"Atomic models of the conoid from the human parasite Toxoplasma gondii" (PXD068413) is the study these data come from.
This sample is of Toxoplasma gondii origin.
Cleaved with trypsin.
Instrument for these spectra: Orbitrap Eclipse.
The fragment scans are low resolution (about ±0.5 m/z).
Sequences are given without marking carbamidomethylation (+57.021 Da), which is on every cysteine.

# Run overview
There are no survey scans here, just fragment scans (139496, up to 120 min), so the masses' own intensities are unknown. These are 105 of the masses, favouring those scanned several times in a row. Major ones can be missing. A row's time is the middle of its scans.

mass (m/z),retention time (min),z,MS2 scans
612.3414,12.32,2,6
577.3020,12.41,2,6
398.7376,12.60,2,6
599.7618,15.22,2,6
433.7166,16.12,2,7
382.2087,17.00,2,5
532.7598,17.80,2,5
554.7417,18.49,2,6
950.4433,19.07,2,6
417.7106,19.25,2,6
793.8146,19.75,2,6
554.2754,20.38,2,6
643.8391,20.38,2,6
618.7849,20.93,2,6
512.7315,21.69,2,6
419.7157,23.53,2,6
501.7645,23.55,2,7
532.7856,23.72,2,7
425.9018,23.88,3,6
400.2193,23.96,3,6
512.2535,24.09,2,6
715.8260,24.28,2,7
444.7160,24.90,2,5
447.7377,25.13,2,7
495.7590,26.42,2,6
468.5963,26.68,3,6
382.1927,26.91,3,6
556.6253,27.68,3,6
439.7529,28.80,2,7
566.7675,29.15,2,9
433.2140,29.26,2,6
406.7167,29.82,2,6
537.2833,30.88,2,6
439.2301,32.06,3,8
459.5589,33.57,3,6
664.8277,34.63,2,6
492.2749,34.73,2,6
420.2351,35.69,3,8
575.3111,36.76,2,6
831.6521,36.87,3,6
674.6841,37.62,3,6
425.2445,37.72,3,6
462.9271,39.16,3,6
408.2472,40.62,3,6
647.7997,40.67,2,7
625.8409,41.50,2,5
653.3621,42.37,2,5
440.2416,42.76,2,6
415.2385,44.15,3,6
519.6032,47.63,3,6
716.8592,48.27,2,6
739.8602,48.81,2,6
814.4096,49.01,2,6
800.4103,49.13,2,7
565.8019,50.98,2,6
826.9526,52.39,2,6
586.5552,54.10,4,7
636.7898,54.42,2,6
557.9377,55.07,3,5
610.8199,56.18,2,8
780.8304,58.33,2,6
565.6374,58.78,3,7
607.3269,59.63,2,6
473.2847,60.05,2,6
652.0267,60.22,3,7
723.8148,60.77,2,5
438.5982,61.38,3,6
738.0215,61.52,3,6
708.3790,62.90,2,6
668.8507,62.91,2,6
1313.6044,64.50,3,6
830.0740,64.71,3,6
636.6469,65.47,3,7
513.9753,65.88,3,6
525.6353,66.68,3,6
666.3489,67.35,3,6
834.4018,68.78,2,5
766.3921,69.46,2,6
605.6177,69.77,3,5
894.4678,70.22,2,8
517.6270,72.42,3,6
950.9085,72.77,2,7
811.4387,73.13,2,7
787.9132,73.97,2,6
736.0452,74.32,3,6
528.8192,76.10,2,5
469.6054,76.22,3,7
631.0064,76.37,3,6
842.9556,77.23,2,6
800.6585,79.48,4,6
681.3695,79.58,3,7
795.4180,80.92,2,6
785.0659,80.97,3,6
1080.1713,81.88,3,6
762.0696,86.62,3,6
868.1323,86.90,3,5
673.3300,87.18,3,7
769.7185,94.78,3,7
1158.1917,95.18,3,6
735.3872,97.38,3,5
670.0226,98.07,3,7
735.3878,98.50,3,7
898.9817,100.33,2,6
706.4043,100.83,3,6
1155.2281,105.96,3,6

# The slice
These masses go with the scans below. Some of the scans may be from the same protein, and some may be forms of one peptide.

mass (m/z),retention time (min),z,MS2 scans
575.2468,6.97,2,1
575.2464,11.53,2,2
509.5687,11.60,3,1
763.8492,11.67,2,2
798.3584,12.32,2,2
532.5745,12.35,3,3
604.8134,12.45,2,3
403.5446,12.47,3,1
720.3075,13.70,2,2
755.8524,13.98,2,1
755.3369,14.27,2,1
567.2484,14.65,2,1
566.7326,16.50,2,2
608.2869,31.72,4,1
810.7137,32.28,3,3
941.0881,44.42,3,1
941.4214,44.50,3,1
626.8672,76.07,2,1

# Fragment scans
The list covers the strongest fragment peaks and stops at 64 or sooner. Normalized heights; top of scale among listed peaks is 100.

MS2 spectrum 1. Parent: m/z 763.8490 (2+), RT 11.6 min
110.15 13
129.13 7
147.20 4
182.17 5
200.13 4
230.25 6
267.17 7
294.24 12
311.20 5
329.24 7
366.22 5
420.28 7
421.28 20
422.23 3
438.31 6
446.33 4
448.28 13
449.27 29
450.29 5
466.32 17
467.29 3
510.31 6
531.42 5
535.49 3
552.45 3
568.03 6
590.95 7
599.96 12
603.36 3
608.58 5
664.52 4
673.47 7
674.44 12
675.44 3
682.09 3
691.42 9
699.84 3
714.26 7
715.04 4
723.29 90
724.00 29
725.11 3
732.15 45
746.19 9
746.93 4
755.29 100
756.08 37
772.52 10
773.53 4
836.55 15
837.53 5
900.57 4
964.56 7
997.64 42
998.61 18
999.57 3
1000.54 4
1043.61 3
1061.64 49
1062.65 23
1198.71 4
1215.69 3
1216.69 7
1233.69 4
Putative IDs: {"QAEHPGAPTQSEM(ox)K": "99%"}
From: Microneme protein (MIC5, P90611)
Assigned peaks:
110.15 13 imm(H)
129.13 7 y1-H2O
147.20 4 y1
182.17 5 b2-H2O
200.13 4 b2
230.25 6 ?
267.17 7 ?
294.24 12 y2
311.20 5 b3-H2O
329.24 7 b3
366.22 5 ?
420.28 7 ?
421.28 20 ?
422.23 3 ?
438.31 6 a4
446.33 4 ?
448.28 13 b4-H2O
449.27 29 b4-NH3
450.29 5 b4-NH3 M+1
466.32 17 b4
467.29 3 b4 M+1
510.31 6 y4
531.42 5 y10^2
535.49 3 a5
552.45 3 ?
568.03 6 ?
590.95 7 ?
599.96 12 y11^2
603.36 3 b6-NH3
608.58 5 ?
664.52 4 y12^2
673.47 7 b7-H2O
674.44 12 b7-NH3
675.44 3 b7-NH3 M+1
682.09 3 ?
691.42 9 b7
699.84 3 ?
714.26 7 ?
715.04 4 ?
723.29 90 ?
724.00 29 ?
725.11 3 ?
732.15 45 ?
746.19 9 ?
746.93 4 ?
755.29 100 prec-H2O^2
756.08 37 ?
772.52 10 ?
773.53 4 ?
836.55 15 y7
837.53 5 y7 M+1
900.57 4 ?
964.56 7 y9
997.64 42 ?
998.61 18 ?
999.57 3 ?
1000.54 4 b10-NH3
1043.61 3 y10-H2O
1061.64 49 y10
1062.65 23 y10 M+1
1198.71 4 y11
1215.69 3 b12-H2O
1216.69 7 b12-NH3
1233.69 4 b12

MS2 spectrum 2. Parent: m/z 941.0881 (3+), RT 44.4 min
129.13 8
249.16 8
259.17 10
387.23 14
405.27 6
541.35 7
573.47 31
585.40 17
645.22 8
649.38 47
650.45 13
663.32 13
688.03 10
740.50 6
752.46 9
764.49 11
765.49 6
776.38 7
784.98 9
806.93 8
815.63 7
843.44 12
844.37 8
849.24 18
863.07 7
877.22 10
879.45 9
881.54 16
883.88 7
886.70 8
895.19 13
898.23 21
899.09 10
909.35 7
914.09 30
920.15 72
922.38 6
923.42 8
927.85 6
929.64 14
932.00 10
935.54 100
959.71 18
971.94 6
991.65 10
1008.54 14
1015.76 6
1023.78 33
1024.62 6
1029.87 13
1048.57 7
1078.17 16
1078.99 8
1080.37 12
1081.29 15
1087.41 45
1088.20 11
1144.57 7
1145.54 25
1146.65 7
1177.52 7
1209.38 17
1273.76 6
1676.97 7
Putative IDs: {"EFQEEIKEGVEETKHEDDPEM(ox)TR": "99%"}
From: Microneme protein (MIC5, P90611)
Assigned peaks:
129.13 8 ?
249.16 8 a2
259.17 10 b2-H2O or y2-NH3
387.23 14 b3-H2O
405.27 6 ?
541.35 7 ?
573.47 31 y9^2
585.40 17 ?
645.22 8 b5-H2O
649.38 47 y5
650.45 13 y5 M+1
663.32 13 b5
688.03 10 y11^2
740.50 6 ?
752.46 9 y12^2
764.49 11 y6
765.49 6 y6 M+1
776.38 7 b6
784.98 9 ?
806.93 8 ?
815.63 7 ?
843.44 12 ?
844.37 8 ?
849.24 18 y21^3
863.07 7 ?
877.22 10 ?
879.45 9 y7
881.54 16 ?
883.88 7 ?
886.70 8 ?
895.19 13 y15^2
898.23 21 ?
899.09 10 ?
909.35 7 ?
914.09 30 ?
920.15 72 ?
922.38 6 ?
923.42 8 ?
927.85 6 ?
929.64 14 ?
932.00 10 ?
935.54 100 prec-H2O^3
959.71 18 y16^2
971.94 6 b16^2
991.65 10 ?
1008.54 14 y8
1015.76 6 ?
1023.78 33 y17^2
1024.62 6 ?
1029.87 13 b17^2
1048.57 7 ?
1078.17 16 b18-H2O^2
1078.99 8 ?
1080.37 12 y18^2
1081.29 15 ?
1087.41 45 b18^2
1088.20 11 ?
1144.57 7 y19^2
1145.54 25 y9
1146.65 7 y9 M+1
1177.52 7 ?
1209.38 17 y20^2
1273.76 6 ?
1676.97 7 b14

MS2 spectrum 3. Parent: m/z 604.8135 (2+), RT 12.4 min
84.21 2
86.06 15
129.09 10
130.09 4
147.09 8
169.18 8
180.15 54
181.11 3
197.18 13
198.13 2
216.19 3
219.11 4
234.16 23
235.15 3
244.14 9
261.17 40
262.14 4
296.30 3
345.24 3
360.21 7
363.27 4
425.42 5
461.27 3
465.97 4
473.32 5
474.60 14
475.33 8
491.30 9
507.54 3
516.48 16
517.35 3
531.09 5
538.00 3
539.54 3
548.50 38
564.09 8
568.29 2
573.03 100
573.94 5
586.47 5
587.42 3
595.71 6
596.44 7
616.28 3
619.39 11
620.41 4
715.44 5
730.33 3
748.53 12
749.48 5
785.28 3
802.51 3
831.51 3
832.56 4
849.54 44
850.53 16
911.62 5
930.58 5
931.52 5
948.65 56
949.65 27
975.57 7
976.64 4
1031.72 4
Putative IDs: {"LM(ox)VTEKQESK": "99%"}
From: Microneme protein (MIC5, P90611)
Assigned peaks:
84.21 2 ?
86.06 15 ?
129.09 10 y1-H2O
130.09 4 ?
147.09 8 y1
169.18 8 ?
180.15 54 ?
181.11 3 ?
197.18 13 ?
198.13 2 ?
216.19 3 y2-H2O
219.11 4 ?
234.16 23 y2
235.15 3 ?
244.14 9 b2-NH3
261.17 40 b2
262.14 4 ?
296.30 3 ?
345.24 3 y3-H2O
360.21 7 b3
363.27 4 y3
425.42 5 ?
461.27 3 b4
465.97 4 ?
473.32 5 y4-H2O
474.60 14 y8^2
475.33 8 ?
491.30 9 y4
507.54 3 ?
516.48 16 ?
517.35 3 ?
531.09 5 ?
538.00 3 ?
539.54 3 ?
548.50 38 y9^2
564.09 8 ?
568.29 2 ?
573.03 100 ?
573.94 5 ?
586.47 5 ?
587.42 3 ?
595.71 6 ?
596.44 7 ?
616.28 3 ?
619.39 11 y5
620.41 4 y5 M+1
715.44 5 ?
730.33 3 y6-H2O
748.53 12 y6
749.48 5 y6 M+1
785.28 3 ?
802.51 3 ?
831.51 3 y7-H2O
832.56 4 ?
849.54 44 y7
850.53 16 y7 M+1
911.62 5 ?
930.58 5 y8-H2O
931.52 5 ?
948.65 56 y8
949.65 27 y8 M+1
975.57 7 b8
976.64 4 b8 M+1
1031.72 4 ?

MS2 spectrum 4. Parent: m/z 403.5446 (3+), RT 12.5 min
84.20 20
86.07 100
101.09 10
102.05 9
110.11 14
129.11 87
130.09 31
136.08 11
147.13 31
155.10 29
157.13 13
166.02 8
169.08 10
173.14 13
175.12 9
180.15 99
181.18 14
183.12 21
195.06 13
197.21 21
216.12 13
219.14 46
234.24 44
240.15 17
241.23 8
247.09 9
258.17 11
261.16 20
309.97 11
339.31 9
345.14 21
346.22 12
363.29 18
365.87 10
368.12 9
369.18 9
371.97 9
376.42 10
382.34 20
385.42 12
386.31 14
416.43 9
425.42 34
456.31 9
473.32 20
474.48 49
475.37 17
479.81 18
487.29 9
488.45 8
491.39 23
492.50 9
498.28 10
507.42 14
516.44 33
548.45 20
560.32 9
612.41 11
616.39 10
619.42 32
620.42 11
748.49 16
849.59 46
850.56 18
Same neutral mass as scan 3, at another charge and at about the same time. Recurring here: that scan's y1, y2, y3, y4, y5, y6, y7 and y9^2.
Putative IDs: {"LM(ox)VTEKQESK": "99%"}
From: Microneme protein (MIC5, P90611)
Assigned peaks:
84.20 20 ?
86.07 100 imm(L/I)
101.09 10 ?
102.05 9 ?
110.11 14 ?
129.11 87 y1-H2O
130.09 31 ?
136.08 11 ?
147.13 31 y1
155.10 29 ?
157.13 13 ?
166.02 8 ?
169.08 10 ?
173.14 13 ?
175.12 9 ?
180.15 99 ?
181.18 14 ?
183.12 21 ?
195.06 13 ?
197.21 21 ?
216.12 13 ?
219.14 46 ?
234.24 44 y2
240.15 17 ?
241.23 8 ?
247.09 9 ?
258.17 11 ?
261.16 20 b2
309.97 11 ?
339.31 9 ?
345.14 21 ?
346.22 12 ?
363.29 18 y3
365.87 10 ?
368.12 9 ?
369.18 9 ?
371.97 9 ?
376.42 10 ?
382.34 20 ?
385.42 12 ?
386.31 14 ?
416.43 9 ?
425.42 34 y7^2
456.31 9 ?
473.32 20 y4-H2O
474.48 49 ?
475.37 17 ?
479.81 18 ?
487.29 9 ?
488.45 8 ?
491.39 23 y4
492.50 9 y4 M+1
498.28 10 ?
507.42 14 ?
516.44 33 ?
548.45 20 y9^2
560.32 9 ?
612.41 11 ?
616.39 10 ?
619.42 32 y5
620.42 11 y5 M+1
748.49 16 y6
849.59 46 y7
850.56 18 y7 M+1

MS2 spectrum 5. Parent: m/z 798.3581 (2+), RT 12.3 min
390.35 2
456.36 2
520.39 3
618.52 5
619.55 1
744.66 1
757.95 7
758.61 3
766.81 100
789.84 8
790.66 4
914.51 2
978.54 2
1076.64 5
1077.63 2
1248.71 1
Putative IDs: {"RTM(ox)DTQNDVESAGR": "90%"}
From: Microneme protein (MIC5, P90611)
Assigned peaks:
390.35 2 y4
456.36 2 ?
520.39 3 b4
618.52 5 y6
619.55 1 y6 M+1
744.66 1 ?
757.95 7 ?
758.61 3 ?
766.81 100 ?
789.84 8 ?
790.66 4 ?
914.51 2 ?
978.54 2 b8
1076.64 5 y10
1077.63 2 b9
1248.71 1 ?

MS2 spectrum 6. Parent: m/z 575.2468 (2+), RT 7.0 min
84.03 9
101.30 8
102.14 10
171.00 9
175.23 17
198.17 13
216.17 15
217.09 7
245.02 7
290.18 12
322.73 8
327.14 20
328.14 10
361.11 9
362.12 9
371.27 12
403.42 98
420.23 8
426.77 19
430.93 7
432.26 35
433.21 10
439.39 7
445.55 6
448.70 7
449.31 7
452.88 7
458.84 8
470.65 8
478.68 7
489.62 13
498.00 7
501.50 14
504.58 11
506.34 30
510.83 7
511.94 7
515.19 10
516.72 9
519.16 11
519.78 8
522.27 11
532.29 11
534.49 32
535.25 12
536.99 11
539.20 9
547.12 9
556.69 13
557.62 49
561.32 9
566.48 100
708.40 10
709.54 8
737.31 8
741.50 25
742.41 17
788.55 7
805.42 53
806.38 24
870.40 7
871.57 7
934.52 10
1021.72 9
Putative IDs: {"QSEPM(ox)EAADR": "99%"}
From: Microneme protein (MIC5, P90611)
Assigned peaks:
84.03 9 ?
101.30 8 ?
102.14 10 ?
171.00 9 ?
175.23 17 y1
198.17 13 b2-H2O
216.17 15 b2
217.09 7 ?
245.02 7 ?
290.18 12 y2
322.73 8 ?
327.14 20 b3-H2O
328.14 10 ?
361.11 9 y3
362.12 9 ?
371.27 12 ?
403.42 98 y7^2
420.23 8 ?
426.77 19 ?
430.93 7 ?
432.26 35 y4
433.21 10 y4 M+1
439.39 7 ?
445.55 6 ?
448.70 7 ?
449.31 7 ?
452.88 7 ?
458.84 8 ?
470.65 8 ?
478.68 7 ?
489.62 13 ?
498.00 7 ?
501.50 14 ?
504.58 11 ?
506.34 30 ?
510.83 7 ?
511.94 7 ?
515.19 10 ?
516.72 9 ?
519.16 11 ?
519.78 8 ?
522.27 11 ?
532.29 11 ?
534.49 32 ?
535.25 12 ?
536.99 11 ?
539.20 9 ?
547.12 9 ?
556.69 13 ?
557.62 49 ?
561.32 9 y5
566.48 100 prec-H2O^2
708.40 10 y6
709.54 8 ?
737.31 8 ?
741.50 25 ?
742.41 17 ?
788.55 7 ?
805.42 53 y7
806.38 24 y7 M+1
870.40 7 ?
871.57 7 ?
934.52 10 y8
1021.72 9 ?

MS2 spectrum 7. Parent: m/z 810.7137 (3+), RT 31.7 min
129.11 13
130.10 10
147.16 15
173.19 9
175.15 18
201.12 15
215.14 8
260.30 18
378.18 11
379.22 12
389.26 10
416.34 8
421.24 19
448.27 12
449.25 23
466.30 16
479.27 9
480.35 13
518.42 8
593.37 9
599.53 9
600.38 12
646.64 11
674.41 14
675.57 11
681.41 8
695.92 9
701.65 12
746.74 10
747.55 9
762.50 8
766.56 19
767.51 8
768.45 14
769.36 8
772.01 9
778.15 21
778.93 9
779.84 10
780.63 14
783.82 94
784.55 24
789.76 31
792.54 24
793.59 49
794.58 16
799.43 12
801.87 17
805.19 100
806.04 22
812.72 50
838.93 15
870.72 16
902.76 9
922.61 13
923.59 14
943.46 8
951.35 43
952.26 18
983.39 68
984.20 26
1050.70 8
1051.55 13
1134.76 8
Against scan 1, this peptide measures about 903.44 Da heavier. Recurring here: that scan's b4 and y1. Shifted by that mass, divided by the ion's charge: that scan's y10^2 to 983.39 (y17^2 here), y11^2 to 1051.55 (y18^2 here).
Putative IDs: {"QAEHPGAPTQSEM(ox)KEFQEEIK": "99%"}
From: Microneme protein (MIC5, P90611)
Assigned peaks:
129.11 13 y1-H2O
130.10 10 ?
147.16 15 y1
173.19 9 ?
175.15 18 ?
201.12 15 ?
215.14 8 ?
260.30 18 y2
378.18 11 ?
379.22 12 ?
389.26 10 y3
416.34 8 ?
421.24 19 ?
448.27 12 b4-H2O
449.25 23 b4-NH3
466.30 16 b4
479.27 9 ?
480.35 13 ?
518.42 8 y4
593.37 9 ?
599.53 9 y9^2
600.38 12 ?
646.64 11 y5
674.41 14 b7-NH3
675.57 11 ?
681.41 8 b18^3
695.92 9 ?
701.65 12 y18^3
746.74 10 ?
747.55 9 ?
762.50 8 ?
766.56 19 ?
767.51 8 ?
768.45 14 y20^3
769.36 8 ?
772.01 9 ?
778.15 21 ?
778.93 9 ?
779.84 10 ?
780.63 14 ?
783.82 94 ?
784.55 24 ?
789.76 31 ?
792.54 24 ?
793.59 49 y6
794.58 16 y6 M+1
799.43 12 ?
801.87 17 ?
805.19 100 prec-H2O^3
806.04 22 ?
812.72 50 ?
838.93 15 ?
870.72 16 y14^2
902.76 9 ?
922.61 13 y7
923.59 14 ?
943.46 8 ?
951.35 43 ?
952.26 18 ?
983.39 68 y17^2
984.20 26 ?
1050.70 8 y8
1051.55 13 y18^2
1134.76 8 ?

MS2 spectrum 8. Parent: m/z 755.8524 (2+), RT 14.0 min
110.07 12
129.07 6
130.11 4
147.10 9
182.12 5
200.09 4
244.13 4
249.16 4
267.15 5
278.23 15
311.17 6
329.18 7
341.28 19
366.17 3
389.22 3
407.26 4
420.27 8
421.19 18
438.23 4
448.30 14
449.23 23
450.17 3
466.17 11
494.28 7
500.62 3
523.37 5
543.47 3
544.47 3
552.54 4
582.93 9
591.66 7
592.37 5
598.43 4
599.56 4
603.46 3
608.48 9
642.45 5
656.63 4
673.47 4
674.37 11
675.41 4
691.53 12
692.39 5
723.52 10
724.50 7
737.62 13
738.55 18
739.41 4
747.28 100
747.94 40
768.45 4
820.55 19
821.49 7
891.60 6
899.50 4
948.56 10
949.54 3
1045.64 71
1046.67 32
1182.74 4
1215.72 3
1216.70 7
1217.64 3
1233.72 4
Compared with scan 1, this peptide measures about 15.99 Da lighter. Shared peaks include that scan's b2, b3, b4, b7, b12 and y1. Shifted by that mass: that scan's y2 to 278.23, y4 to 494.28, y7 to 820.55, y9 to 948.56, y10 to 1045.64.
Putative IDs: {"QAEHPGAPTQSEMK": "99%"}
From: Microneme protein (MIC5, P90611)
Assigned peaks:
110.07 12 imm(H)
129.07 6 ?
130.11 4 ?
147.10 9 y1
182.12 5 b2-H2O
200.09 4 b2
244.13 4 ?
249.16 4 ?
267.15 5 ?
278.23 15 y2
311.17 6 b3-H2O
329.18 7 b3
341.28 19 ?
366.17 3 ?
389.22 3 y3-H2O
407.26 4 y3
420.27 8 ?
421.19 18 ?
438.23 4 a4
448.30 14 b4-H2O
449.23 23 b4-NH3
450.17 3 b4-NH3 M+1
466.17 11 b4
494.28 7 y4
500.62 3 ?
523.37 5 y10^2
543.47 3 ?
544.47 3 ?
552.54 4 ?
582.93 9 y11-H2O^2
591.66 7 ?
592.37 5 a6
598.43 4 ?
599.56 4 ?
603.46 3 b6-NH3
608.48 9 b12-H2O^2
642.45 5 ?
656.63 4 y12^2
673.47 4 b7-H2O
674.37 11 b7-NH3
675.41 4 b7-NH3 M+1
691.53 12 b7
692.39 5 b7 M+1
723.52 10 y6
724.50 7 ?
737.62 13 ?
738.55 18 ?
739.41 4 ?
747.28 100 prec-H2O^2
747.94 40 ?
768.45 4 ?
820.55 19 y7
821.49 7 y7 M+1
891.60 6 y8
899.50 4 ?
948.56 10 y9
949.54 3 y9 M+1
1045.64 71 y10
1046.67 32 y10 M+1
1182.74 4 y11
1215.72 3 b12-H2O
1216.70 7 b12-NH3
1217.64 3 b12-NH3 M+1
1233.72 4 b12

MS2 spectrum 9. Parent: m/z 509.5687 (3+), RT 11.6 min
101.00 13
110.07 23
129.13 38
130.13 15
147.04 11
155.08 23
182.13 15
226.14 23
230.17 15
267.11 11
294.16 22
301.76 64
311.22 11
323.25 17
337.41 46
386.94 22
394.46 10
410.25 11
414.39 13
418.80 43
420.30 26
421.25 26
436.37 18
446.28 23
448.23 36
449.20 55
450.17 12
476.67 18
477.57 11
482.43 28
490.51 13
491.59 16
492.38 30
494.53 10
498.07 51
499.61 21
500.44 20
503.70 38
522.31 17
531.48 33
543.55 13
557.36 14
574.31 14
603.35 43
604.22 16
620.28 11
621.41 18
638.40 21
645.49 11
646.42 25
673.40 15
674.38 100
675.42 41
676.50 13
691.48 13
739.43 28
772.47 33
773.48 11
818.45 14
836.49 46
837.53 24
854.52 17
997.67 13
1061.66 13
Same neutral mass as scan 1, in a different charge state and at about the same time. Recurring here: scan 1's y1, y2, y7, y10 and y10^2.
Putative IDs: {"QAEHPGAPTQSEM(ox)K": "99%"}
From: Microneme protein (MIC5, P90611)
Assigned peaks:
101.00 13 ?
110.07 23 imm(H)
129.13 38 y1-H2O
130.13 15 ?
147.04 11 y1
155.08 23 ?
182.13 15 b2-H2O
226.14 23 ?
230.17 15 ?
267.11 11 ?
294.16 22 y2
301.76 64 ?
311.22 11 ?
323.25 17 ?
337.41 46 b7-H2O^2
386.94 22 ?
394.46 10 ?
410.25 11 ?
414.39 13 ?
418.80 43 y7^2
420.30 26 ?
421.25 26 ?
436.37 18 b9-H2O^2
446.28 23 ?
448.23 36 b4-H2O
449.20 55 b4-NH3
450.17 12 b4-NH3 M+1
476.67 18 ?
477.57 11 ?
482.43 28 ?
490.51 13 ?
491.59 16 ?
492.38 30 ?
494.53 10 ?
498.07 51 ?
499.61 21 ?
500.44 20 ?
503.70 38 prec-H2O^3
522.31 17 ?
531.48 33 y10^2
543.55 13 ?
557.36 14 ?
574.31 14 ?
603.35 43 b6-NH3
604.22 16 b6-NH3 M+1
620.28 11 b6
621.41 18 ?
638.40 21 y5
645.49 11 ?
646.42 25 ?
673.40 15 ?
674.38 100 ?
675.42 41 ?
676.50 13 ?
691.48 13 ?
739.43 28 y6
772.47 33 ?
773.48 11 ?
818.45 14 ?
836.49 46 y7
837.53 24 y7 M+1
854.52 17 ?
997.67 13 ?
1061.66 13 y10

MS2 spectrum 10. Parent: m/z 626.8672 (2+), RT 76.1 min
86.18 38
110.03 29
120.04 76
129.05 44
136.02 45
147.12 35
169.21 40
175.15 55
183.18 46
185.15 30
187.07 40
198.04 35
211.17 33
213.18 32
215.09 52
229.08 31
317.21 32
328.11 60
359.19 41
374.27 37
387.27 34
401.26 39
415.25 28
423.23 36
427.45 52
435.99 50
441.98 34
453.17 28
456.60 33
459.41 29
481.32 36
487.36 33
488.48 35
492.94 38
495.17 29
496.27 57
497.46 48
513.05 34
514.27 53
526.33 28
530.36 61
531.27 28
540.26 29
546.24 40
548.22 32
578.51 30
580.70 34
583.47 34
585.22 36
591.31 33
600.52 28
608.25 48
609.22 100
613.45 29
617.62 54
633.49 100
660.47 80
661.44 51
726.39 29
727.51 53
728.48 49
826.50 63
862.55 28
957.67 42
Putative IDs: {"DVLVVNVLPER": "99%"}
From: Uncharacterized protein (TGME49_263110, S8GME4)
Assigned peaks:
86.18 38 imm(L/I)
110.03 29 ?
120.04 76 ?
129.05 44 ?
136.02 45 ?
147.12 35 ?
169.21 40 ?
175.15 55 y1
183.18 46 ?
185.15 30 ?
187.07 40 a2
198.04 35 ?
211.17 33 ?
213.18 32 ?
215.09 52 b2
229.08 31 ?
317.21 32 ?
328.11 60 b3
359.19 41 ?
374.27 37 ?
387.27 34 ?
401.26 39 y3
415.25 28 ?
423.23 36 ?
427.45 52 ?
435.99 50 ?
441.98 34 ?
453.17 28 ?
456.60 33 ?
459.41 29 ?
481.32 36 ?
487.36 33 ?
488.48 35 ?
492.94 38 ?
495.17 29 ?
496.27 57 ?
497.46 48 ?
513.05 34 ?
514.27 53 y4
526.33 28 b5
530.36 61 ?
531.27 28 ?
540.26 29 ?
546.24 40 ?
548.22 32 ?
578.51 30 ?
580.70 34 ?
583.47 34 ?
585.22 36 ?
591.31 33 ?
600.52 28 ?
608.25 48 ?
609.22 100 ?
613.45 29 y5
617.62 54 ?
633.49 100 ?
660.47 80 ?
661.44 51 ?
726.39 29 ?
727.51 53 y6
728.48 49 ?
826.50 63 y7
862.55 28 ?
957.67 42 ?

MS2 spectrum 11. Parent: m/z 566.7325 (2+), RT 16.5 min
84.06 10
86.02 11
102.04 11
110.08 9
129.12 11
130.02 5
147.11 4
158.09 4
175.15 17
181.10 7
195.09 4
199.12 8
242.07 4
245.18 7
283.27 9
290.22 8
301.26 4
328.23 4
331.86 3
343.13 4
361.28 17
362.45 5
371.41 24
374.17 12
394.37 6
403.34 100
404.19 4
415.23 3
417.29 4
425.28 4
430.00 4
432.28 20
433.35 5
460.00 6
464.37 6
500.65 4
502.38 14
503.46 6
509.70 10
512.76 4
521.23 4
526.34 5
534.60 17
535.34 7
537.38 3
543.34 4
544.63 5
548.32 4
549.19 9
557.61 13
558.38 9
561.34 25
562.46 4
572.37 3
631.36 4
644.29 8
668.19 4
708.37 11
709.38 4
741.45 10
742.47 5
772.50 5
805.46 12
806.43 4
Against scan 6, the neutral mass is about 17.03 Da lighter. Shared peaks include that scan's y1, y2, y3, y4, y5, y6, y7 and y7^2. Moved by the same mass: scan 6's b2 to 199.12.
Putative IDs: {"(pyro)-QSEPM(ox)EAADR": "99%"}
From: Microneme protein (MIC5, P90611)
Assigned peaks:
84.06 10 a1
86.02 11 ?
102.04 11 ?
110.08 9 ?
129.12 11 ?
130.02 5 ?
147.11 4 ?
158.09 4 ?
175.15 17 y1
181.10 7 b2-H2O
195.09 4 ?
199.12 8 b2
242.07 4 ?
245.18 7 ?
283.27 9 ?
290.22 8 y2
301.26 4 ?
328.23 4 b3
331.86 3 ?
343.13 4 ?
361.28 17 y3
362.45 5 y3 M+1
371.41 24 ?
374.17 12 ?
394.37 6 ?
403.34 100 y7^2
404.19 4 ?
415.23 3 y4-NH3
417.29 4 ?
425.28 4 b4
430.00 4 ?
432.28 20 y4
433.35 5 y4 M+1
460.00 6 ?
464.37 6 ?
500.65 4 ?
502.38 14 y9-H2O^2
503.46 6 ?
509.70 10 ?
512.76 4 ?
521.23 4 ?
526.34 5 ?
534.60 17 ?
535.34 7 ?
537.38 3 ?
543.34 4 y5-H2O
544.63 5 ?
548.32 4 ?
549.19 9 ?
557.61 13 prec-H2O^2
558.38 9 ?
561.34 25 y5
562.46 4 y5 M+1
572.37 3 b5
631.36 4 ?
644.29 8 ?
668.19 4 ?
708.37 11 y6
709.38 4 y6 M+1
741.45 10 ?
742.47 5 ?
772.50 5 ?
805.46 12 y7
806.43 4 y7 M+1

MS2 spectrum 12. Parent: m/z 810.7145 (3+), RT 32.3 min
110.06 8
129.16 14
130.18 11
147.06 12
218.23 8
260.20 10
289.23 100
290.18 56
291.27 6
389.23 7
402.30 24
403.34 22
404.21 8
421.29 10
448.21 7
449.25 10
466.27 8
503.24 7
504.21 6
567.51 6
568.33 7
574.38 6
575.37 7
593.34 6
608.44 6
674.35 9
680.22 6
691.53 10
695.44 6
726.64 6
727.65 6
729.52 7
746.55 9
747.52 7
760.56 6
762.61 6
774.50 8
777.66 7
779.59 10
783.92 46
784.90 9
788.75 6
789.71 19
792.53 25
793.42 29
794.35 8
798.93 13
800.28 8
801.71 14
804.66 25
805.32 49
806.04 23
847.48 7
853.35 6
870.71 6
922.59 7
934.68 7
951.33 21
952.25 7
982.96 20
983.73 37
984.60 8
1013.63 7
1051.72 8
Same precursor as scan 7. Recurring here: that scan's y1, y2, y3, y6, y7, y14^2, y17^2 and y18^2.
Putative IDs: {"QAEHPGAPTQSEM(ox)KEFQEEIK": "99%"}
From: Microneme protein (MIC5, P90611)
Assigned peaks:
110.06 8 imm(H)
129.16 14 y1-H2O
130.18 11 ?
147.06 12 y1
218.23 8 ?
260.20 10 y2
289.23 100 ?
290.18 56 ?
291.27 6 ?
389.23 7 y3
402.30 24 ?
403.34 22 ?
404.21 8 ?
421.29 10 ?
448.21 7 b4-H2O
449.25 10 b4-NH3
466.27 8 b4
503.24 7 ?
504.21 6 ?
567.51 6 ?
568.33 7 ?
574.38 6 ?
575.37 7 ?
593.34 6 ?
608.44 6 ?
674.35 9 b7-NH3
680.22 6 ?
691.53 10 ?
695.44 6 ?
726.64 6 ?
727.65 6 ?
729.52 7 ?
746.55 9 ?
747.52 7 ?
760.56 6 ?
762.61 6 ?
774.50 8 ?
777.66 7 ?
779.59 10 ?
783.92 46 ?
784.90 9 ?
788.75 6 ?
789.71 19 ?
792.53 25 ?
793.42 29 y6
794.35 8 y6 M+1
798.93 13 ?
800.28 8 ?
801.71 14 ?
804.66 25 ?
805.32 49 ?
806.04 23 ?
847.48 7 ?
853.35 6 ?
870.71 6 y14^2
922.59 7 y7
934.68 7 y16^2
951.33 21 ?
952.25 7 ?
982.96 20 y17^2
983.73 37 ?
984.60 8 ?
1013.63 7 ?
1051.72 8 y18^2

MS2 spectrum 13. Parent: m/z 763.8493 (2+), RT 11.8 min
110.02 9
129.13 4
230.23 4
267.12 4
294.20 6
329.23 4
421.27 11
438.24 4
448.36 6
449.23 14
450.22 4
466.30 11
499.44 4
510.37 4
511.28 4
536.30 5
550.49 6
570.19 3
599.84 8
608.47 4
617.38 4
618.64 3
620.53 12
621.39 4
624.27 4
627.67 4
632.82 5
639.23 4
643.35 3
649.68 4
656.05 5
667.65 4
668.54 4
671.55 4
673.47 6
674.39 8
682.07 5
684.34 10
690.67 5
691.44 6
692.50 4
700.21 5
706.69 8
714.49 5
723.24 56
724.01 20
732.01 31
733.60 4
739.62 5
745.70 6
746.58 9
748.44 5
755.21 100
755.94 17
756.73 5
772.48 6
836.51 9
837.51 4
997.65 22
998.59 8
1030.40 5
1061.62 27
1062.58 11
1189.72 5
The same neutral mass as scan 9, at another charge and at about the same time. Recurring here: that scan's b6, y2, y7 and y10.
Putative IDs: {"QAEHPGAPTQSEM(ox)K": "99%"}
From: Microneme protein (MIC5, P90611)
Assigned peaks:
110.02 9 imm(H)
129.13 4 y1-H2O
230.23 4 ?
267.12 4 ?
294.20 6 y2
329.23 4 b3
421.27 11 ?
438.24 4 a4
448.36 6 b4-H2O
449.23 14 b4-NH3
450.22 4 b4-NH3 M+1
466.30 11 b4
499.44 4 ?
510.37 4 y4
511.28 4 ?
536.30 5 ?
550.49 6 ?
570.19 3 ?
599.84 8 y11^2
608.47 4 ?
617.38 4 ?
618.64 3 ?
620.53 12 b6
621.39 4 ?
624.27 4 ?
627.67 4 ?
632.82 5 ?
639.23 4 ?
643.35 3 ?
649.68 4 ?
656.05 5 ?
667.65 4 ?
668.54 4 ?
671.55 4 ?
673.47 6 b7-H2O
674.39 8 b7-NH3
682.07 5 ?
684.34 10 ?
690.67 5 ?
691.44 6 b7
692.50 4 b7 M+1
700.21 5 ?
706.69 8 ?
714.49 5 ?
723.24 56 ?
724.01 20 ?
732.01 31 ?
733.60 4 ?
739.62 5 ?
745.70 6 ?
746.58 9 ?
748.44 5 ?
755.21 100 prec-H2O^2
755.94 17 ?
756.73 5 ?
772.48 6 ?
836.51 9 y7
837.51 4 y7 M+1
997.65 22 ?
998.59 8 ?
1030.40 5 ?
1061.62 27 y10
1062.58 11 y10 M+1
1189.72 5 ?

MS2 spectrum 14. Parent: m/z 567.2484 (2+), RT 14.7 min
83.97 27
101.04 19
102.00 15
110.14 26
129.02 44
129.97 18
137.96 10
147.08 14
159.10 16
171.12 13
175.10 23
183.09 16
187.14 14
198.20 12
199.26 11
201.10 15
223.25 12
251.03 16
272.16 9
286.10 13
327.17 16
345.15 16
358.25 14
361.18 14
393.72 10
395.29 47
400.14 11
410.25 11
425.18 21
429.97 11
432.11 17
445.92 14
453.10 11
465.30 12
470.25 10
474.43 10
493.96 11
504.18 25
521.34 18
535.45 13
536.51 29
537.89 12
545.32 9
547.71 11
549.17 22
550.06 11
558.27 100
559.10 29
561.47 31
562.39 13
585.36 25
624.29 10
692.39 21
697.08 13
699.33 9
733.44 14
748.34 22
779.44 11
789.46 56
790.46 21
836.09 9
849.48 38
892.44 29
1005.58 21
Compared with scan 6, the neutral mass is about 16.00 Da lighter. Recurring here: scan 6's y1, y3, y4 and y5. Moved by the same mass, divided by the ion's charge: scan 6's y6 to 692.39, y7 to 789.46, y7^2 to 395.29.
Putative IDs: {"QSEPMEAADR": "99%"}
From: Microneme protein (MIC5, P90611)
Assigned peaks:
83.97 27 ?
101.04 19 a1
102.00 15 ?
110.14 26 ?
129.02 44 ?
129.97 18 ?
137.96 10 ?
147.08 14 ?
159.10 16 ?
171.12 13 ?
175.10 23 y1
183.09 16 ?
187.14 14 ?
198.20 12 b2-H2O
199.26 11 ?
201.10 15 ?
223.25 12 ?
251.03 16 ?
272.16 9 ?
286.10 13 ?
327.17 16 b3-H2O
345.15 16 b3
358.25 14 ?
361.18 14 y3
393.72 10 ?
395.29 47 y7^2
400.14 11 ?
410.25 11 ?
425.18 21 b4-NH3
429.97 11 ?
432.11 17 y4
445.92 14 ?
453.10 11 ?
465.30 12 ?
470.25 10 ?
474.43 10 ?
493.96 11 ?
504.18 25 ?
521.34 18 ?
535.45 13 ?
536.51 29 ?
537.89 12 ?
545.32 9 ?
547.71 11 ?
549.17 22 ?
550.06 11 ?
558.27 100 prec-H2O^2
559.10 29 ?
561.47 31 y5
562.39 13 y5 M+1
585.36 25 ?
624.29 10 ?
692.39 21 y6
697.08 13 ?
699.33 9 ?
733.44 14 ?
748.34 22 ?
779.44 11 ?
789.46 56 y7
790.46 21 y7 M+1
836.09 9 ?
849.48 38 ?
892.44 29 ?
1005.58 21 y9

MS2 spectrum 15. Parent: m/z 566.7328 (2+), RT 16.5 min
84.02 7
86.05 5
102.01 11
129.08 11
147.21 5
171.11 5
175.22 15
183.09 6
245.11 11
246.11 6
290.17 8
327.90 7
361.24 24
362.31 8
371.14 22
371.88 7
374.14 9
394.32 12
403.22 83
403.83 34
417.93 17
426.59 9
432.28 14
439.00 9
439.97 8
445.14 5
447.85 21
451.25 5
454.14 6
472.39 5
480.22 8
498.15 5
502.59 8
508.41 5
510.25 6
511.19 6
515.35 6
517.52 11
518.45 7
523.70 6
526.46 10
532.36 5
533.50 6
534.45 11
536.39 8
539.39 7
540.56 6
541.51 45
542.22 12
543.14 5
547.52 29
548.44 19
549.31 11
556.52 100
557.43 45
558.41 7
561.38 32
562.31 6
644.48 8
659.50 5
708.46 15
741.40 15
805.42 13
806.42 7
The same precursor as scan 11 and at about the same time. Shared peaks include scan 11's y1, y2, y3, y4, y5, y6, y7 and y7^2.
Putative IDs: {"(pyro)-QSEPM(ox)EAADR": "99%"}
From: Microneme protein (MIC5, P90611)
Assigned peaks:
84.02 7 a1
86.05 5 ?
102.01 11 ?
129.08 11 ?
147.21 5 ?
171.11 5 a2
175.22 15 y1
183.09 6 ?
245.11 11 ?
246.11 6 ?
290.17 8 y2
327.90 7 ?
361.24 24 y3
362.31 8 y3 M+1
371.14 22 ?
371.88 7 ?
374.14 9 ?
394.32 12 ?
403.22 83 y7^2
403.83 34 ?
417.93 17 ?
426.59 9 ?
432.28 14 y4
439.00 9 ?
439.97 8 ?
445.14 5 ?
447.85 21 ?
451.25 5 ?
454.14 6 ?
472.39 5 ?
480.22 8 ?
498.15 5 ?
502.59 8 ?
508.41 5 ?
510.25 6 ?
511.19 6 ?
515.35 6 ?
517.52 11 ?
518.45 7 ?
523.70 6 ?
526.46 10 ?
532.36 5 ?
533.50 6 ?
534.45 11 ?
536.39 8 ?
539.39 7 ?
540.56 6 ?
541.51 45 ?
542.22 12 ?
543.14 5 ?
547.52 29 ?
548.44 19 ?
549.31 11 ?
556.52 100 ?
557.43 45 ?
558.41 7 ?
561.38 32 y5
562.31 6 y5 M+1
644.48 8 ?
659.50 5 ?
708.46 15 y6
741.40 15 ?
805.42 13 y7
806.42 7 y7 M+1

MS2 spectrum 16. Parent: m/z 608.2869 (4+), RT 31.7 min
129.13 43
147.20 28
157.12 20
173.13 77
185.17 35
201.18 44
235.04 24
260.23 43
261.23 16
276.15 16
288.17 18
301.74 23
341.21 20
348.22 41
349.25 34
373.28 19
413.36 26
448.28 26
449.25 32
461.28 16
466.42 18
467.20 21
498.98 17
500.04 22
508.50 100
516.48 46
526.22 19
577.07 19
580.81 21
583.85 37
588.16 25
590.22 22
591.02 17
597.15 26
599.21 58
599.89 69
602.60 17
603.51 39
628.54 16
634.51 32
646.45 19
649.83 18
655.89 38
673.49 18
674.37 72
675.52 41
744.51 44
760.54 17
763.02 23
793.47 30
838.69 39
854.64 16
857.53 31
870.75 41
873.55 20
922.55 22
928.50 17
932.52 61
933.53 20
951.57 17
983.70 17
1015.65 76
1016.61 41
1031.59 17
The same neutral mass as scan 7, at another charge and at about the same time. Shared peaks include that scan's y1, y2, y5, y6, y7 and y14^2.
Putative IDs: {"QAEHPGAPTQSEM(ox)KEFQEEIK": "99%"}
From: Microneme protein (MIC5, P90611)
Assigned peaks:
129.13 43 y1-H2O
147.20 28 y1
157.12 20 ?
173.13 77 ?
185.17 35 ?
201.18 44 ?
235.04 24 ?
260.23 43 y2
261.23 16 ?
276.15 16 ?
288.17 18 ?
301.74 23 ?
341.21 20 ?
348.22 41 ?
349.25 34 ?
373.28 19 ?
413.36 26 ?
448.28 26 b4-H2O
449.25 32 ?
461.28 16 ?
466.42 18 ?
467.20 21 ?
498.98 17 ?
500.04 22 ?
508.50 100 ?
516.48 46 ?
526.22 19 ?
577.07 19 ?
580.81 21 y14^3
583.85 37 ?
588.16 25 ?
590.22 22 ?
591.02 17 ?
597.15 26 ?
599.21 58 ?
599.89 69 ?
602.60 17 ?
603.51 39 ?
628.54 16 ?
634.51 32 ?
646.45 19 y5
649.83 18 ?
655.89 38 y17^3
673.49 18 ?
674.37 72 ?
675.52 41 ?
744.51 44 y19^3
760.54 17 ?
763.02 23 ?
793.47 30 y6
838.69 39 ?
854.64 16 ?
857.53 31 ?
870.75 41 y14^2
873.55 20 ?
922.55 22 y7
928.50 17 ?
932.52 61 ?
933.53 20 ?
951.57 17 ?
983.70 17 ?
1015.65 76 ?
1016.61 41 ?
1031.59 17 ?

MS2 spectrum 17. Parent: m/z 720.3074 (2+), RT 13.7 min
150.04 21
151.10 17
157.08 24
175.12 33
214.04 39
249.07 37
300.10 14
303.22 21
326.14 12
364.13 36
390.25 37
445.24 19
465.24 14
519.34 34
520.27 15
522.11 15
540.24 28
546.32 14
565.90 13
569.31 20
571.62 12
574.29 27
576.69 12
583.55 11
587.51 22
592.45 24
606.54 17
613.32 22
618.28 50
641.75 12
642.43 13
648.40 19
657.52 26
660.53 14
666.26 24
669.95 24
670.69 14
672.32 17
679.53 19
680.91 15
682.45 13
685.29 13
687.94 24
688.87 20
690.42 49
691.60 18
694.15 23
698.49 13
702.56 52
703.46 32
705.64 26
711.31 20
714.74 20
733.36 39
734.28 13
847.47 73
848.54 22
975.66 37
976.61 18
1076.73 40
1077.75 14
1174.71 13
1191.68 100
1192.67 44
Relative to scan 5, this peptide measures about 156.10 Da lighter. Shared peaks include scan 5's y4, y6 and y10. Moved by the same mass: scan 5's b4 to 364.13 (b3 here).
Putative IDs: {"TM(ox)DTQNDVESAGR": "99%"}
From: Microneme protein (MIC5, P90611)
Assigned peaks:
150.04 21 ?
151.10 17 ?
157.08 24 y1-H2O
175.12 33 y1
214.04 39 ?
249.07 37 b2
300.10 14 ?
303.22 21 y3
326.14 12 ?
364.13 36 b3
390.25 37 y4
445.24 19 ?
465.24 14 b4
519.34 34 y5
520.27 15 y5 M+1
522.11 15 ?
540.24 28 ?
546.32 14 ?
565.90 13 ?
569.31 20 ?
571.62 12 ?
574.29 27 ?
576.69 12 ?
583.55 11 ?
587.51 22 ?
592.45 24 ?
606.54 17 ?
613.32 22 ?
618.28 50 y6
641.75 12 ?
642.43 13 ?
648.40 19 ?
657.52 26 ?
660.53 14 ?
666.26 24 ?
669.95 24 y12^2
670.69 14 ?
672.32 17 ?
679.53 19 ?
680.91 15 ?
682.45 13 ?
685.29 13 ?
687.94 24 ?
688.87 20 ?
690.42 49 ?
691.60 18 ?
694.15 23 ?
698.49 13 ?
702.56 52 ?
703.46 32 ?
705.64 26 ?
711.31 20 prec-H2O^2
714.74 20 ?
733.36 39 y7
734.28 13 y7 M+1
847.47 73 y8
848.54 22 y8 M+1
975.66 37 y9
976.61 18 y9 M+1
1076.73 40 y10
1077.75 14 y10 M+1
1174.71 13 ?
1191.68 100 y11
1192.67 44 y11 M+1

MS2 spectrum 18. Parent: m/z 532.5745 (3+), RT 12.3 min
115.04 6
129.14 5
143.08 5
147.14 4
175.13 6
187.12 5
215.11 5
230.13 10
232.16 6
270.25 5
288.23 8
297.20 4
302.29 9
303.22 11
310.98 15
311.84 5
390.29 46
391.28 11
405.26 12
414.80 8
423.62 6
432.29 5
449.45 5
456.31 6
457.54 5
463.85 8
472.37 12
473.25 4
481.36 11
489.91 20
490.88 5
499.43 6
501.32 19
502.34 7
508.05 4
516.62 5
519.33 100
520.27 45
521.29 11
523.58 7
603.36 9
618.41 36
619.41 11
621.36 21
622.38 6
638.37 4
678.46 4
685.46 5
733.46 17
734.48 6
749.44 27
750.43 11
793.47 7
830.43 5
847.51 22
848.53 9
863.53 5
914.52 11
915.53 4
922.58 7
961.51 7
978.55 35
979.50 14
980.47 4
Same neutral mass as scan 5, at another charge and at about the same time. Recurring here: scan 5's b8, y4 and y6.
Putative IDs: {"RTM(ox)DTQNDVESAGR": "99%"}
From: Microneme protein (MIC5, P90611)
Assigned peaks:
115.04 6 ?
129.14 5 ?
143.08 5 ?
147.14 4 ?
175.13 6 y1
187.12 5 ?
215.11 5 ?
230.13 10 ?
232.16 6 y2
270.25 5 ?
288.23 8 ?
297.20 4 ?
302.29 9 ?
303.22 11 y3
310.98 15 ?
311.84 5 ?
390.29 46 y4
391.28 11 y4 M+1
405.26 12 b3
414.80 8 ?
423.62 6 ?
432.29 5 b7^2
449.45 5 ?
456.31 6 ?
457.54 5 ?
463.85 8 ?
472.37 12 ?
473.25 4 ?
481.36 11 ?
489.91 20 b8^2
490.88 5 ?
499.43 6 ?
501.32 19 y5-H2O
502.34 7 ?
508.05 4 ?
516.62 5 ?
519.33 100 y5
520.27 45 ?
521.29 11 ?
523.58 7 ?
603.36 9 b5-H2O
618.41 36 y6
619.41 11 y6 M+1
621.36 21 b5
622.38 6 b5 M+1
638.37 4 b11-H2O^2
678.46 4 ?
685.46 5 ?
733.46 17 y7
734.48 6 y7 M+1
749.44 27 b6
750.43 11 b6 M+1
793.47 7 ?
830.43 5 y8-NH3
847.51 22 y8
848.53 9 y8 M+1
863.53 5 b7
914.52 11 ?
915.53 4 ?
922.58 7 ?
961.51 7 ?
978.55 35 b8
979.50 14 b8 M+1
980.47 4 ?

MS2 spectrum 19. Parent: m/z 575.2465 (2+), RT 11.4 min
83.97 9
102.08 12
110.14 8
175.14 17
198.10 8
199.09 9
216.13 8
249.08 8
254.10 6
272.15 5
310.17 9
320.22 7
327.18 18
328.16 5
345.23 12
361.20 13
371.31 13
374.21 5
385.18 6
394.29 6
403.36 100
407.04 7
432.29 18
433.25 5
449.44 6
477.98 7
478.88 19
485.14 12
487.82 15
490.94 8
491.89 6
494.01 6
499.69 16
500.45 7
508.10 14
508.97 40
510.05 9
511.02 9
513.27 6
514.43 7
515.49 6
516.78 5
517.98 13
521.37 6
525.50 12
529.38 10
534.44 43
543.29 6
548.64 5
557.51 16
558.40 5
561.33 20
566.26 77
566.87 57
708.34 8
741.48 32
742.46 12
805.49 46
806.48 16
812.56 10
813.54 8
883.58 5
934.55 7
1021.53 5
The same precursor as scan 6, but 4 min later. Recurring here: that scan's y1, y3, y4, y5, y6, y7, y7^2 and y8.
Putative IDs: {"QSEPM(ox)EAADR": "99%"}
From: Microneme protein (MIC5, P90611)
Assigned peaks:
83.97 9 ?
102.08 12 ?
110.14 8 ?
175.14 17 y1
198.10 8 b2-H2O
199.09 9 b2-NH3
216.13 8 b2
249.08 8 ?
254.10 6 ?
272.15 5 ?
310.17 9 ?
320.22 7 ?
327.18 18 b3-H2O
328.16 5 ?
345.23 12 b3
361.20 13 y3
371.31 13 ?
374.21 5 ?
385.18 6 ?
394.29 6 ?
403.36 100 y7^2
407.04 7 ?
432.29 18 y4
433.25 5 y4 M+1
449.44 6 ?
477.98 7 ?
478.88 19 ?
485.14 12 ?
487.82 15 ?
490.94 8 ?
491.89 6 ?
494.01 6 ?
499.69 16 ?
500.45 7 ?
508.10 14 ?
508.97 40 ?
510.05 9 ?
511.02 9 ?
513.27 6 ?
514.43 7 ?
515.49 6 ?
516.78 5 ?
517.98 13 ?
521.37 6 ?
525.50 12 ?
529.38 10 ?
534.44 43 ?
543.29 6 y5-H2O
548.64 5 ?
557.51 16 ?
558.40 5 ?
561.33 20 y5
566.26 77 prec-H2O^2
566.87 57 ?
708.34 8 y6
741.48 32 ?
742.46 12 ?
805.49 46 y7
806.48 16 y7 M+1
812.56 10 ?
813.54 8 ?
883.58 5 ?
934.55 7 y8
1021.53 5 y9

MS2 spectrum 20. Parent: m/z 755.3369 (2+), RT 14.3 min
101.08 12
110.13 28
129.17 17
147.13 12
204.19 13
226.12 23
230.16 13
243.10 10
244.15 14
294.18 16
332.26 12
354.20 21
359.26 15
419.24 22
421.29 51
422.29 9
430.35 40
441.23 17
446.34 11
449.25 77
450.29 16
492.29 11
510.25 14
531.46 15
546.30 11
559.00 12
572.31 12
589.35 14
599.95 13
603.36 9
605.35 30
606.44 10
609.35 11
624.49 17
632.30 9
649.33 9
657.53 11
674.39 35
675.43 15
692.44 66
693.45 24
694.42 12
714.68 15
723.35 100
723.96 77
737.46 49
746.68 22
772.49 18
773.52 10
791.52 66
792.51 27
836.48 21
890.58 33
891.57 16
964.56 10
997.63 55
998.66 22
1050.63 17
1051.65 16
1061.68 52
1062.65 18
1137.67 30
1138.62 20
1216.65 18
Compared with scan 1, this peptide measures about 17.02 Da lighter. The peaks in common include that scan's y1, y4, y7, y9, y10 and y10^2. Moved by the same mass: that scan's b4 to 449.25, b7 to 674.39, b12 to 1216.65.
Putative IDs: {"(pyro)-QAEHPGAPTQSEM(ox)K": "95%"}
From: Microneme protein (MIC5, P90611)
Assigned peaks:
101.08 12 ?
110.13 28 imm(H)
129.17 17 y1-H2O
147.13 12 y1
204.19 13 ?
226.12 23 ?
230.16 13 ?
243.10 10 ?
244.15 14 ?
294.18 16 b3-H2O or y2
332.26 12 ?
354.20 21 ?
359.26 15 ?
419.24 22 ?
421.29 51 a4
422.29 9 ?
430.35 40 ?
441.23 17 ?
446.34 11 ?
449.25 77 b4
450.29 16 b4 M+1
492.29 11 y4-H2O
510.25 14 y4
531.46 15 y10^2
546.30 11 b5
559.00 12 ?
572.31 12 ?
589.35 14 ?
599.95 13 y11^2 or b12-H2O^2
603.36 9 b6
605.35 30 ?
606.44 10 ?
609.35 11 ?
624.49 17 ?
632.30 9 ?
649.33 9 ?
657.53 11 ?
674.39 35 b7
675.43 15 b7 M+1
692.44 66 ?
693.45 24 ?
694.42 12 ?
714.68 15 ?
723.35 100 ?
723.96 77 ?
737.46 49 ?
746.68 22 prec-H2O^2
772.49 18 ?
773.52 10 ?
791.52 66 ?
792.51 27 ?
836.48 21 y7
890.58 33 ?
891.57 16 ?
964.56 10 y9
997.63 55 ?
998.66 22 ?
1050.63 17 ?
1051.65 16 ?
1061.68 52 y10
1062.65 18 y10 M+1
1137.67 30 ?
1138.62 20 ?
1216.65 18 b12

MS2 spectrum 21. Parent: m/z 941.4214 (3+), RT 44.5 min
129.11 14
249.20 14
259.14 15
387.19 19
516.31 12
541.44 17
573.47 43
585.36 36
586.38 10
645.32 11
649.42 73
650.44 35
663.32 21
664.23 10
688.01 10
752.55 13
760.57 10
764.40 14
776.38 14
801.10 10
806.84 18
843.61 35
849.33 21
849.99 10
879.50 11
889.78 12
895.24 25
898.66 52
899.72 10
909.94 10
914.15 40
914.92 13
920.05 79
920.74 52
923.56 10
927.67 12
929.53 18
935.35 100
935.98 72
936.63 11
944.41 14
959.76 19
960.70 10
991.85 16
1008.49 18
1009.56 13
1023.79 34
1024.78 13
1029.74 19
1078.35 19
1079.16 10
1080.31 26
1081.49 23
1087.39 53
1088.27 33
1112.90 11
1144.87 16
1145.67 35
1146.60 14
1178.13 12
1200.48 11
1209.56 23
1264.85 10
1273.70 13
Putative IDs: {"EFQEEIKEGVEETKHEDDPEM(ox)TR via the M+1 peak": "99%"}
From: Microneme protein (MIC5, P90611)
Assigned peaks:
129.11 14 ?
249.20 14 a2
259.14 15 b2-H2O or y2-NH3
387.19 19 b3-H2O
516.31 12 b4-H2O
541.44 17 ?
573.47 43 y9^2
585.36 36 ?
586.38 10 ?
645.32 11 b5-H2O
649.42 73 y5
650.44 35 y5 M+1
663.32 21 b5
664.23 10 b5 M+1
688.01 10 y11^2
752.55 13 y12^2
760.57 10 ?
764.40 14 y6
776.38 14 b6
801.10 10 ?
806.84 18 y20^3
843.61 35 ?
849.33 21 ?
849.99 10 ?
879.50 11 y7
889.78 12 ?
895.24 25 y15^2
898.66 52 ?
899.72 10 ?
909.94 10 ?
914.15 40 ?
914.92 13 ?
920.05 79 ?
920.74 52 ?
923.56 10 ?
927.67 12 ?
929.53 18 ?
935.35 100 prec-H2O^3
935.98 72 ?
936.63 11 ?
944.41 14 ?
959.76 19 y16^2
960.70 10 ?
991.85 16 ?
1008.49 18 y8
1009.56 13 y8 M+1
1023.79 34 y17^2
1024.78 13 ?
1029.74 19 b17^2
1078.35 19 ?
1079.16 10 ?
1080.31 26 y18^2
1081.49 23 ?
1087.39 53 b18^2
1088.27 33 ?
1112.90 11 ?
1144.87 16 y19^2
1145.67 35 y9
1146.60 14 y9 M+1
1178.13 12 ?
1200.48 11 ?
1209.56 23 ?
1264.85 10 ?
1273.70 13 y10 or b21^2

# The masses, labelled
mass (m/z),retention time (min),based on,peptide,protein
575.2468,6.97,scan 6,QSEPM(ox)EAADR,MIC5
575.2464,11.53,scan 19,QSEPM(ox)EAADR,MIC5
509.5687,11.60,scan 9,QAEHPGAPTQSEM(ox)K,MIC5
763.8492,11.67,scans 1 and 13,QAEHPGAPTQSEM(ox)K,MIC5
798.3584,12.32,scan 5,RTM(ox)DTQNDVESAGR,MIC5
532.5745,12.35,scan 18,RTM(ox)DTQNDVESAGR,MIC5
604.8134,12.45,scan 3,LM(ox)VTEKQESK,MIC5
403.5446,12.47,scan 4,LM(ox)VTEKQESK,MIC5
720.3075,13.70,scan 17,TM(ox)DTQNDVESAGR,MIC5
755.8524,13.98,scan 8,QAEHPGAPTQSEMK,MIC5
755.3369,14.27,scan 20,(pyro)-QAEHPGAPTQSEM(ox)K,MIC5
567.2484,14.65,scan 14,QSEPMEAADR,MIC5
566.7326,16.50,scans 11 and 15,(pyro)-QSEPM(ox)EAADR,MIC5
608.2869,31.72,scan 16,QAEHPGAPTQSEM(ox)KEFQEEIK,MIC5
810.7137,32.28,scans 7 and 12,QAEHPGAPTQSEM(ox)KEFQEEIK,MIC5
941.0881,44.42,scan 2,EFQEEIKEGVEETKHEDDPEM(ox)TR,MIC5
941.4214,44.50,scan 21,EFQEEIKEGVEETKHEDDPEM(ox)TR via the M+1 peak,MIC5
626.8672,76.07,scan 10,DVLVVNVLPER,Uncharacterized protein (S8GME4)

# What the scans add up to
- Scans 1, 2, 3, 4, 5, 6, 7, 8, 9, 11, 12, 13, 14, 15, 16, 17, 18, 19, 20 and 21: 7 peptides of Microneme protein (MIC5, P90611). These scans cover residues 98-168 of its 235 residues.